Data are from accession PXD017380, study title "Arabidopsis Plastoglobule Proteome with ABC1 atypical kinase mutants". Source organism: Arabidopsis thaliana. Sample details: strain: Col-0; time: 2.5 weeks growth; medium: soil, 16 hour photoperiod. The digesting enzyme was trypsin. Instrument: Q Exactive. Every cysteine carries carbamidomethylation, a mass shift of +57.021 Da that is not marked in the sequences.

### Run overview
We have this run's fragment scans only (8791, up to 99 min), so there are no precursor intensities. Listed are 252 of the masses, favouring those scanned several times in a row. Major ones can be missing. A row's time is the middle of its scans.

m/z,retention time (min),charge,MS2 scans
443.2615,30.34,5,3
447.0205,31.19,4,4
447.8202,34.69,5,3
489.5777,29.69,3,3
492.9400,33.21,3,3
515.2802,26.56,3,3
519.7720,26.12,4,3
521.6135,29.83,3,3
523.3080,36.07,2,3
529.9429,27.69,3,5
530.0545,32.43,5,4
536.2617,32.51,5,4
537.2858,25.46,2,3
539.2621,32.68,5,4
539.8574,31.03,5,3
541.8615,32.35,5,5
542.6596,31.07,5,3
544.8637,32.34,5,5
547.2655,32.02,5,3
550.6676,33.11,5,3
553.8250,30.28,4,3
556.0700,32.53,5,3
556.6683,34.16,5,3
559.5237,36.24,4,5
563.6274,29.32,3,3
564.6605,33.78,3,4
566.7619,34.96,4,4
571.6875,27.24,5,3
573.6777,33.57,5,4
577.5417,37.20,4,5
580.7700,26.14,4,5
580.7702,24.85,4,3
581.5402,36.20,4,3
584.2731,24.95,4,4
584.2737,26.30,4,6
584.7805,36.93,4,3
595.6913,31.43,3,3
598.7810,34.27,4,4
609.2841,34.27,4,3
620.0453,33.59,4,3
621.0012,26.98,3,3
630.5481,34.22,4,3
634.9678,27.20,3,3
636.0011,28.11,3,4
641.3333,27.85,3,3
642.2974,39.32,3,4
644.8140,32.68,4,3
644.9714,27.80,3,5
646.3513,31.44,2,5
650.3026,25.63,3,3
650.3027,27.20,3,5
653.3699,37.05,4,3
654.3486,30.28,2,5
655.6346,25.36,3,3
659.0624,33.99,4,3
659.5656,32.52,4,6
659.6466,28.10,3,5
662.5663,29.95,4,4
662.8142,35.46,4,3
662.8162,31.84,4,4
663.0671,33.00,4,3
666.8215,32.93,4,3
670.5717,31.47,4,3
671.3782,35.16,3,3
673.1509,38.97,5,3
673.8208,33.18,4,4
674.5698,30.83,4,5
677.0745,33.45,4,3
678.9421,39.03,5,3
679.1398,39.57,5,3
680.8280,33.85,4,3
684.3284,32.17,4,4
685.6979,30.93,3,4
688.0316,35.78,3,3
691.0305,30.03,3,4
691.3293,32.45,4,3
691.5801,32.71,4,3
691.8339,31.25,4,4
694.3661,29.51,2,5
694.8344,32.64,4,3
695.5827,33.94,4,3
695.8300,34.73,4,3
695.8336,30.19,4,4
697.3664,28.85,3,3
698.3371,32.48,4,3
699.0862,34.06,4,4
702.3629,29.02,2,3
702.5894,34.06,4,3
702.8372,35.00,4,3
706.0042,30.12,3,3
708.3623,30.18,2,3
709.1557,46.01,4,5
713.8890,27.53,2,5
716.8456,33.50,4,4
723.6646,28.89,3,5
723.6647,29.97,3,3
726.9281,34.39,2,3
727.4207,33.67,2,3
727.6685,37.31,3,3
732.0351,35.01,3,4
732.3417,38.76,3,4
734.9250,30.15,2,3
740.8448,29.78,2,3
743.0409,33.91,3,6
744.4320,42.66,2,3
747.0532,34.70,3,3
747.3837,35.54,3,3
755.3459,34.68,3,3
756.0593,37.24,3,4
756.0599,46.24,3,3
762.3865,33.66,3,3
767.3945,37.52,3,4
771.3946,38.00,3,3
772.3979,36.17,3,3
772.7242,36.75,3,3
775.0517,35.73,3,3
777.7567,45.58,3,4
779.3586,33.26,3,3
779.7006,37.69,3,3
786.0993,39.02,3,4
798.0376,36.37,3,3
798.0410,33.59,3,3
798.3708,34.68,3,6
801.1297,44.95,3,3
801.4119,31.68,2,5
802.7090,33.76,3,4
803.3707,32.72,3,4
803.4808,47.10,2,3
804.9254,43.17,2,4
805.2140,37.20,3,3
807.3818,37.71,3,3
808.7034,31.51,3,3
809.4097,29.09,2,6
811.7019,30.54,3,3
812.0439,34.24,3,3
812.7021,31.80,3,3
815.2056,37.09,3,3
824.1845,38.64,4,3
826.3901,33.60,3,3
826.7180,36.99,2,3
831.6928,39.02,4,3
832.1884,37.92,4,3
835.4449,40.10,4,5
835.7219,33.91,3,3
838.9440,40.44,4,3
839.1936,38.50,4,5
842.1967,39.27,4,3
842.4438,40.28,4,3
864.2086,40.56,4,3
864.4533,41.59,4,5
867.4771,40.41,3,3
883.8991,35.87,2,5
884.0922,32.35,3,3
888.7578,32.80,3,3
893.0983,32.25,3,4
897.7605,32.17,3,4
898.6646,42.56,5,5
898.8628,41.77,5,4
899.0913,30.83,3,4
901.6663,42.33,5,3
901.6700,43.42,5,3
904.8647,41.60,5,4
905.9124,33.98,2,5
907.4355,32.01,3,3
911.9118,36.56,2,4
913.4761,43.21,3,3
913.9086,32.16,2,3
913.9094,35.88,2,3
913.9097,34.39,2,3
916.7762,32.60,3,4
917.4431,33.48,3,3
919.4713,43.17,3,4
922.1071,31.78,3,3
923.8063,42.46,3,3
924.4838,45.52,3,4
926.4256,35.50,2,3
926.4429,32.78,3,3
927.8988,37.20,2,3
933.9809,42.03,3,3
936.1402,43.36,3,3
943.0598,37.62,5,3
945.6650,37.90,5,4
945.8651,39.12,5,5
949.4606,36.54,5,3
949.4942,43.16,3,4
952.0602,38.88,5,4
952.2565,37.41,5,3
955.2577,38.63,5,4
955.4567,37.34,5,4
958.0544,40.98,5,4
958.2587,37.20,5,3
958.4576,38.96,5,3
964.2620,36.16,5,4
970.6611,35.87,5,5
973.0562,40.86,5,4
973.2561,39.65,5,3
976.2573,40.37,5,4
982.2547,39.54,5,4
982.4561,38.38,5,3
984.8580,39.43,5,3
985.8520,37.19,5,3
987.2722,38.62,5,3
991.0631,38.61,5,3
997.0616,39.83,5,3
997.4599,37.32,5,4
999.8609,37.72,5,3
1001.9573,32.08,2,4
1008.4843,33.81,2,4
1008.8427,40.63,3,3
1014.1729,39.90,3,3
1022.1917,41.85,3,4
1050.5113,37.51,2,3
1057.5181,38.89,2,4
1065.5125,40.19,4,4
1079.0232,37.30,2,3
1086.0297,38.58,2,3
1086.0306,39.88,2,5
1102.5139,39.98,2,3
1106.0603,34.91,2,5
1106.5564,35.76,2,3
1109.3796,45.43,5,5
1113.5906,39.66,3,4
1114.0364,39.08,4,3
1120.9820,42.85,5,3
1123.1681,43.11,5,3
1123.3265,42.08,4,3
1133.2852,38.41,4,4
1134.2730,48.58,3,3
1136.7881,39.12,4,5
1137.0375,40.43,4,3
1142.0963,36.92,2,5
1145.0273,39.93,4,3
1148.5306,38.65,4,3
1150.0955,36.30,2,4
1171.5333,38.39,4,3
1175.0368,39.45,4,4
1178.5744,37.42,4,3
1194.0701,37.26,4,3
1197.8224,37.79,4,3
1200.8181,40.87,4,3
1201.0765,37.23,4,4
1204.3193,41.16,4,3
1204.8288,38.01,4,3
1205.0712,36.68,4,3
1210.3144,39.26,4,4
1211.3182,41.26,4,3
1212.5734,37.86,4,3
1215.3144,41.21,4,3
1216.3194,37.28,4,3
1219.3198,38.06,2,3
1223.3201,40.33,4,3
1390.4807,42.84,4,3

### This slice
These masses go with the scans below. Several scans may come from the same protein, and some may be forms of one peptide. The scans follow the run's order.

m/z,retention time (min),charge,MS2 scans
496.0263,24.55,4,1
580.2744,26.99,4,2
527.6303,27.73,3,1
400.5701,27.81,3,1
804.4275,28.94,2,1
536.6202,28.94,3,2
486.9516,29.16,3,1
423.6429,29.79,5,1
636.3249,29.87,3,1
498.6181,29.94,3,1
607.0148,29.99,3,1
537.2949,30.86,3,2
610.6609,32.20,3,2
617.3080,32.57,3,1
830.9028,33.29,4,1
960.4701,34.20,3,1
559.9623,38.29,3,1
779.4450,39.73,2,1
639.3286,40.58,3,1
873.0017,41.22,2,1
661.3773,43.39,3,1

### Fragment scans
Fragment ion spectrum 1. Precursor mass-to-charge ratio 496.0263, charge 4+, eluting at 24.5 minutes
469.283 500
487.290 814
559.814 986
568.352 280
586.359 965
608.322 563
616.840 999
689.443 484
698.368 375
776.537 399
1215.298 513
Possible peptides: {"KAVSTVYNGEDKPGFLKK": 0.90}
From: Rhodanese-like domain-containing protein 4, chloroplastic (STR4, Q9M158)
Marked peaks:
ion	m/z
b5-H2O	469.283
b5	487.290
y10(2+)	559.814
b6-H2O	568.352
b6	586.359
y11-NH3(2+)	608.322
y11(2+)	616.840
y6	689.443
y12(2+)	698.368

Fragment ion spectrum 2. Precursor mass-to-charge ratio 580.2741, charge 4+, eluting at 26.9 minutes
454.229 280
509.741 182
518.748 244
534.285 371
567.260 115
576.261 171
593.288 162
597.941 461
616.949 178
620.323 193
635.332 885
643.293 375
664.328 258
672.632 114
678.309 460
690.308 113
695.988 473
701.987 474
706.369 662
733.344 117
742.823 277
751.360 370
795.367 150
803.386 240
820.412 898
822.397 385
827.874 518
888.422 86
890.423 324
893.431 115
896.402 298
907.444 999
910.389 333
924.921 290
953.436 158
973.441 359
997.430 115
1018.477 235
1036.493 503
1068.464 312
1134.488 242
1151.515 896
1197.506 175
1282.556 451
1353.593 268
Possible peptides: no peptide assigned

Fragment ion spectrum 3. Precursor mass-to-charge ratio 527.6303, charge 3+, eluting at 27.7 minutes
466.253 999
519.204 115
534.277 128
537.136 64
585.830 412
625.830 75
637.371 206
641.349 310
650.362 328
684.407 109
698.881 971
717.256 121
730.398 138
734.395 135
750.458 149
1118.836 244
Possible peptides: {"LAPEYEKLGASFKK": 0.90}
From: Protein disulfide-isomerase like 2-1 (PDIL2-1, O22263)
Marked peaks:
ion	m/z
y12(3+)	466.253
y10(2+)	585.830
y6	637.371
y11-H2O(2+)	641.349
y11(2+)	650.362
y12(2+)	698.881
y13(2+)	734.395
y7	750.458

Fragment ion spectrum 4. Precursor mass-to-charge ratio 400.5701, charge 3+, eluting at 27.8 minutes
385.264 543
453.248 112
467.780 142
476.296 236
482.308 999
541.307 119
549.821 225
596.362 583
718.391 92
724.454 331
Possible peptides: {"TFNLKNPPLR": 0.99}
From: L-ascorbate oxidase (AAO, Q8LPL3)
Marked peaks:
ion	m/z
y3	385.264
y8-NH3(2+)	467.780
y8(2+)	476.296
y4	482.308
y9-NH3(2+)	541.307
y9(2+)	549.821
y5	596.362
b6	718.391
y6	724.454

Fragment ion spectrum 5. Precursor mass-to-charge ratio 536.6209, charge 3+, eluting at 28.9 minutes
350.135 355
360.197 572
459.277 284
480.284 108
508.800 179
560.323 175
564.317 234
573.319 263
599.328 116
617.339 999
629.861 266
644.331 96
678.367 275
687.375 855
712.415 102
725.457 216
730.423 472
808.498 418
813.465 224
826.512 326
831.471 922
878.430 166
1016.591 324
Possible peptides: {"AYDLEGKTIGTVGAGR": 0.99}
From: Formate dehydrogenase, chloroplastic/mitochondrial (FDH1, Q9S7E4)
Marked peaks:
ion	m/z
b3	350.135
y4	360.197
y10(2+)	480.284
y11(2+)	508.800
y6	560.323
y12-H2O(2+)	564.317
y12(2+)	573.319
y7-H2O	599.328
y7	617.339
y13(2+)	629.861
b13-H2O(2+)	644.331
y14-H2O(2+)	678.367
y14(2+)	687.375
y8-H2O	712.415
y8	730.423
y9-H2O	813.465
y9	831.471
b8	878.430
y11	1016.591

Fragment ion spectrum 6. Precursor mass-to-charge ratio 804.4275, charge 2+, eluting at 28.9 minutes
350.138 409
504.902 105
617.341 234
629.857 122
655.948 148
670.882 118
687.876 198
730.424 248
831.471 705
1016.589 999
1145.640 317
Same neutral mass as scan 5, in a different charge state and at about the same time. Shared peaks include that scan's b3, y7, y8, y9, y11 and y13(2+).
Possible peptides: {"AYDLEGKTIGTVGAGR": 0.90}
From: Formate dehydrogenase, chloroplastic/mitochondrial (FDH1, Q9S7E4)
Marked peaks:
ion	m/z
b3	350.138
y7	617.341
y13(2+)	629.857
y8	730.424
y9	831.471
y11	1016.589
y12	1145.640

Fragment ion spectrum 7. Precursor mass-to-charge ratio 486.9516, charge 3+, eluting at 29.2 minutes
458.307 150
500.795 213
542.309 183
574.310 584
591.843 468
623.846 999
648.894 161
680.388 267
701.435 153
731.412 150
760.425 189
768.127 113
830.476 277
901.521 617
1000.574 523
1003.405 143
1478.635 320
Possible peptides: {"VLVM(ox)VAEKDALVR": 0.99}
From: Probable carboxylesterase 12 (CXE12, Q9SMN0) (or a close relative)
Marked peaks:
ion	m/z
y4	458.307
y9(2+)	500.795
y10-CH4SO(2+)	542.309
y10(2+)	574.310
y11-CH4SO(2+)	591.843
y11(2+)	623.846
y12(2+)	680.388
y6	701.435
y7	830.476
y8	901.521
y9	1000.574

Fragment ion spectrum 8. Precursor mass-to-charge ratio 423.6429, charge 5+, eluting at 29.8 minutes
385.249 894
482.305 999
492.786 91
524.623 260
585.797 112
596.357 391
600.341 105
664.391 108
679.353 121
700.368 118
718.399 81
Possible peptides: {"FKPGIDEKTFNLKNPPLR": 0.90}
From: L-ascorbate oxidase (AAO, Q8LPL3)
Marked peaks:
ion	m/z
y3	385.249
y4	482.305
y13(3+)	524.623
y5	596.357
y10(2+)	600.341
y11(2+)	664.391

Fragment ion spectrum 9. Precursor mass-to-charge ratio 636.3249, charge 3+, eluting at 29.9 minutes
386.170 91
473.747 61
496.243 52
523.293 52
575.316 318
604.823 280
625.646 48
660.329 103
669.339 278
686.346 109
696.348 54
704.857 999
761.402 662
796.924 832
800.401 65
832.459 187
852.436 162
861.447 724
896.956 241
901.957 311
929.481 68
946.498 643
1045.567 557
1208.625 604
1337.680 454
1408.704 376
Possible peptides: {"NAEALAEYVNKEGGTNVK": 0.99}
From: Protein disulfide-isomerase like 2-1 (PDIL2-1, O22263)
Marked peaks:
ion	m/z
b4	386.170
y9(2+)	473.747
y10(2+)	523.293
y6	575.316
y11(2+)	604.823
y12-H2O(2+)	660.329
y12(2+)	669.339
y7-H2O	686.346
y13-NH3(2+)	696.348
y13(2+)	704.857
y14(2+)	761.402
y15(2+)	796.924
y8	832.459
y16-H2O(2+)	852.436
y16(2+)	861.447
y17(2+)	896.956
y9-NH3	929.481
y9	946.498
y10	1045.567
y11	1208.625
y12	1337.680
y13	1408.704

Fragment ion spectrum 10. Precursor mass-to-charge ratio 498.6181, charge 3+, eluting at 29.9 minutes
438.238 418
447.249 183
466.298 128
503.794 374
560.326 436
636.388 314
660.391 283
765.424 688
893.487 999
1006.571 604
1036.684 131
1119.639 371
Possible peptides: {"SSSILIQEGLYRK": 0.99}
From: Tetratricopeptide repeat (TPR)-like superfamily protein (At5g02130, A0A5S9Y0N6)
Marked peaks:
ion	m/z
y7-H2O(2+)	438.238
y7(2+)	447.249
y8(2+)	503.794
y9(2+)	560.326
y5	636.388
y11(2+)	660.391
y6	765.424
y7	893.487
y8	1006.571
y9	1119.639

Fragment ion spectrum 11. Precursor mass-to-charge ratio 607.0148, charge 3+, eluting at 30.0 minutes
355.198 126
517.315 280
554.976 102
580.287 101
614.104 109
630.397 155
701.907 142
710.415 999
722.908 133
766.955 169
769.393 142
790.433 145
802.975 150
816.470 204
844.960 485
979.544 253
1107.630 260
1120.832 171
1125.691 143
Possible peptides: {"TNALPSKKYWISVGVR": 0.45, "TNAIPSKKYWISVGVR": 0.45}
From: L-ascorbate oxidase (AAO, Q8LPL3)
Marked peaks, taking the likeliest candidate:
ion	m/z
y5	517.315
y6	630.397
y12-NH3(2+)	701.907
y12(2+)	710.415
y13(2+)	766.955
internal-PSKKYW	790.433
y7	816.470
y8	979.544
y9	1107.630

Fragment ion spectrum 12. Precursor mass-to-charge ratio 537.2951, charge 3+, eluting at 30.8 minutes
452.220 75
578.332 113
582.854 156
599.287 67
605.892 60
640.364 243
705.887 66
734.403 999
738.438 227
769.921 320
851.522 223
Possible peptides: {"AAGMDGQKITYTLIK": 0.99}
From: V-type proton ATPase catalytic subunit A (VHA-A, O23654)
Marked peaks:
ion	m/z
y10(2+)	582.854
y11(2+)	640.364
y12(2+)	705.887
y13(2+)	734.403
y6	738.438
y14(2+)	769.921
y7	851.522

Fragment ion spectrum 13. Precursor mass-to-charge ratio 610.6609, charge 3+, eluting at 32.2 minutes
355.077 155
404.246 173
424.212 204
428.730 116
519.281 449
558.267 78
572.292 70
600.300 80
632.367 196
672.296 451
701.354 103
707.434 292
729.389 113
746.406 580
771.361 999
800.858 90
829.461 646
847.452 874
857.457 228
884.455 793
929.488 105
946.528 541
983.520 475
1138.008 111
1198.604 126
Possible peptides: {"DGDEVRVIVTNIDKEK": 0.99}
From: AT3g23700/MYM9_3 (SRRP1, Q9LK47)
Marked peaks:
ion	m/z
y3	404.246
y4	519.281
y5	632.367
b6	672.296
y12(2+)	707.434
y6-NH3	729.389
y6	746.406
b7	771.361
y14(2+)	829.461
y7	847.452
b8	884.455
y8-NH3	929.488
y8	946.528
b9	983.520
b11	1198.604

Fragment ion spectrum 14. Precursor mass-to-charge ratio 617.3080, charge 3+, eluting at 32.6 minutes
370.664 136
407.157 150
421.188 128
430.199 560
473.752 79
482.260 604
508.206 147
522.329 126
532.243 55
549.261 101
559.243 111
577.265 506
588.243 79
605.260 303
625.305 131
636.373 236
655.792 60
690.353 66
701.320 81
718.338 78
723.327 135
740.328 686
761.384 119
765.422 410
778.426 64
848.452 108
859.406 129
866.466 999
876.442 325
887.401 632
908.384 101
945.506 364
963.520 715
Possible peptides: {"YFKGEDFPTENYIVK": 0.99}
From: Formate dehydrogenase, chloroplastic/mitochondrial (FDH1, Q9S7E4)
Marked peaks:
ion	m/z
b6(2+)	370.664
internal-ENY	407.157
y8-NH3(2+)	473.752
y8(2+)	482.260
internal-TENY	508.206
y4	522.329
internal-PTENY	605.260
b5	625.305
y5	636.373
b11-H2O(2+)	655.792
b6	740.328
y13-H2O(2+)	761.384
y6	765.422
y7-H2O	848.452
a7	859.406
y7	866.466
b7	887.401
y8-H2O	945.506
y8	963.520

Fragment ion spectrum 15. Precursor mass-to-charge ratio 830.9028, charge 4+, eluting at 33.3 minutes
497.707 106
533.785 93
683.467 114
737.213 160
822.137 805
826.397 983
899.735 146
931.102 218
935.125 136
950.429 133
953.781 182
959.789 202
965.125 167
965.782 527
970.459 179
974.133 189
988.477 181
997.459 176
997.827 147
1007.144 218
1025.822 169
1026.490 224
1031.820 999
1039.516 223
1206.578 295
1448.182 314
Possible peptides: unassigned

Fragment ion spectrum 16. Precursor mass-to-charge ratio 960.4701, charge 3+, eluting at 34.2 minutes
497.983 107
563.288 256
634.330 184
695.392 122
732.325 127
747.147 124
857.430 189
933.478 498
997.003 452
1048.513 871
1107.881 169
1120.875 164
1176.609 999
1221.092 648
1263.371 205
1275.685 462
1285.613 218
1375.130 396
Possible peptides: {"YFKGEDFPTENYIVKDGELAPQYR": 0.90}
From: Formate dehydrogenase, chloroplastic/mitochondrial (FDH1, Q9S7E4)
Marked peaks:
ion	m/z
y4	563.288
y5	634.330
y8	933.478
y17(2+)	997.003
y9	1048.513
y10	1176.609
y21(2+)	1221.092
y11	1275.685

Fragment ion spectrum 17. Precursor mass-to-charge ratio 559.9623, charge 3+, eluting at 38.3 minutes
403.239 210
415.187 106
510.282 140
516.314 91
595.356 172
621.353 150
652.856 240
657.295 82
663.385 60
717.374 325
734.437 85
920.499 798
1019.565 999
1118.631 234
Possible peptides: {"MIEDAVVDALNKGFR": 0.99}
From: 3-isopropylmalate dehydrogenase 3, chloroplastic (IMDH3, Q9SA14)
Marked peaks:
ion	m/z
y7(2+)	403.239
internal-EDAV	415.187
y9(2+)	510.282
y5	621.353
y12(2+)	652.856
y13(2+)	717.374
y6	734.437
y8	920.499
y9	1019.565
y10	1118.631

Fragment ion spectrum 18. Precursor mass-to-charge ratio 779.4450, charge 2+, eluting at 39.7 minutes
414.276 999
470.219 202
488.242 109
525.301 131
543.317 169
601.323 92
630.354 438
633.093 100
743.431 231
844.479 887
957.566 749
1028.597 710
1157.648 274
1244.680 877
Possible peptides: {"ISLSEALTLSEPLGK": 0.99}
From: Tetratricopeptide repeat (TPR)-like superfamily protein (At5g02130, A0A5S9Y0N6)
Marked peaks:
ion	m/z
y4	414.276
y5-H2O	525.301
y5	543.317
b6	601.323
y6	630.354
y7	743.431
y8	844.479
y9	957.566
y10	1028.597
y11	1157.648
y12	1244.680

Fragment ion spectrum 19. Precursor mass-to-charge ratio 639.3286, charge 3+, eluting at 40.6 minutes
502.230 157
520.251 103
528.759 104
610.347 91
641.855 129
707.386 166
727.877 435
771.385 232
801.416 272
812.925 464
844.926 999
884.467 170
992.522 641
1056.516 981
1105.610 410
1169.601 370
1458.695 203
Possible peptides: {"NISFGDLLGDLGKTM(ox)YR": 0.99}
From: Uncharacterized aarF domain-containing protein kinase At1g71810, chloroplastic (At1g71810, Q94BU1)
Marked peaks:
ion	m/z
b5-NH3	502.230
y9-NH3(2+)	520.251
y9(2+)	528.759
y11(2+)	641.855
b14-H2O(2+)	707.386
y13(2+)	727.877
y6	771.385
y14(2+)	801.416
y15-CH4SO(2+)	812.925
y15(2+)	844.926
y7	884.467
y9-CH4SO	992.522
y9	1056.516
y10-CH4SO	1105.610
y10	1169.601

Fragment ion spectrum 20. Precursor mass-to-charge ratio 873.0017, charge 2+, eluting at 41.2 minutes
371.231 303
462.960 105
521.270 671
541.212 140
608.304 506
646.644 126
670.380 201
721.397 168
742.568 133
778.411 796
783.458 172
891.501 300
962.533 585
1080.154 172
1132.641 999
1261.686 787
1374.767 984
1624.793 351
Possible peptides: {"SLAVLEGIAIGISPNYK": 0.99}
From: Uncharacterized aarF domain-containing protein kinase At1g71810, chloroplastic (At1g71810, Q94BU1)
Marked peaks:
ion	m/z
b4	371.231
y4	521.270
y5	608.304
b7	670.380
y6	721.397
y7	778.411
b8	783.458
y8	891.501
y9	962.533
y11	1132.641
y12	1261.686
y13	1374.767

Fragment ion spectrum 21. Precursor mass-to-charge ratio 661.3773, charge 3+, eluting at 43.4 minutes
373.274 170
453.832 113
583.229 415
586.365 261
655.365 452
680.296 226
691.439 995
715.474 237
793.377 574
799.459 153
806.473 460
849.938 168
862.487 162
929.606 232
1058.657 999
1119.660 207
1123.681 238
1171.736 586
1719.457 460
Possible peptides: {"QLEDDPLLETLDKVILK": 0.90}
From: AT3g23700/MYM9_3 (SRRP1, Q9LK47)
Marked peaks:
ion	m/z
y3	373.274
b5-H2O	583.229
y10(2+)	586.365
p-H2O(3+)	655.365
b6-H2O	680.296
y12(2+)	691.439
y6	715.474
b7-H2O	793.377
y14(2+)	806.473
y15-NH3(2+)	862.487
y8	929.606
y9	1058.657
y10	1171.736

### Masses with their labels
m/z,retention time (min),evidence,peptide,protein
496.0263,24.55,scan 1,KAVSTVYNGEDKPGFLKK,STR4
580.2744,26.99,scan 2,unassigned,-
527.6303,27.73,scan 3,LAPEYEKLGASFKK,PDIL2-1
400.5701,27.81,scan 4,TFNLKNPPLR,AAO
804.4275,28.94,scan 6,AYDLEGKTIGTVGAGR,FDH1
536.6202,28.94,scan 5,AYDLEGKTIGTVGAGR,FDH1
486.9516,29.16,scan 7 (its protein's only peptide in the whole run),VLVM(ox)VAEKDALVR,CXE12 (or a close relative) (rests on one peptide)
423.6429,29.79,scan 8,FKPGIDEKTFNLKNPPLR,AAO
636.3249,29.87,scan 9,NAEALAEYVNKEGGTNVK,PDIL2-1
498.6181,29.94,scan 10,SSSILIQEGLYRK,Tetratricopeptide repeat (TPR)-like superfamily protein (A0A5S9Y0N6)
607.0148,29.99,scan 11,TNALPSKKYWISVGVR (I or L uncertain),AAO
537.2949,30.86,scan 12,AAGMDGQKITYTLIK,VHA-A
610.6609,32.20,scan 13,DGDEVRVIVTNIDKEK,SRRP1
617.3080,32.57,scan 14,YFKGEDFPTENYIVK,FDH1
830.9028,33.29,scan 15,unassigned,-
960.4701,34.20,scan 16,YFKGEDFPTENYIVKDGELAPQYR,FDH1
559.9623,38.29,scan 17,MIEDAVVDALNKGFR,IMDH3
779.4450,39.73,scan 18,ISLSEALTLSEPLGK,Tetratricopeptide repeat (TPR)-like superfamily protein (A0A5S9Y0N6)
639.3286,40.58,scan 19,NISFGDLLGDLGKTM(ox)YR,At1g71810
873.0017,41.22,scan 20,SLAVLEGIAIGISPNYK,At1g71810
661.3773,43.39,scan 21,QLEDDPLLETLDKVILK,SRRP1

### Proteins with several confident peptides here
- Scans 3 and 9: 2 peptides of Protein disulfide-isomerase like 2-1 (PDIL2-1, O22263). These scans cover residues 58-71 and 118-135 of its 361 residues.
- Scans 4, 8 and 11: 3 peptides of L-ascorbate oxidase (AAO, Q8LPL3). These scans cover residues 287-302 and 483-500 of its 573 residues.
- Scans 5, 6, 14 and 16: 3 peptides of Formate dehydrogenase, chloroplastic/mitochondrial (FDH1, Q9S7E4). These scans cover residues 192-207 and 361-384 of its 384 residues.
- Scans 10 and 18: 2 peptides of Tetratricopeptide repeat (TPR)-like superfamily protein (At5g02130, A0A5S9Y0N6). These scans cover residues 321-333 and 394-408 of its 420 residues.
- Scans 13 and 21: 2 peptides of AT3g23700/MYM9_3 (SRRP1, Q9LK47). These scans cover residues 247-262 and 271-287 of its 392 residues.
- Scans 19 and 20: 2 peptides of Uncharacterized aarF domain-containing protein kinase At1g71810, chloroplastic (At1g71810, Q94BU1). These scans cover residues 428-444 and 459-475 of its 692 residues.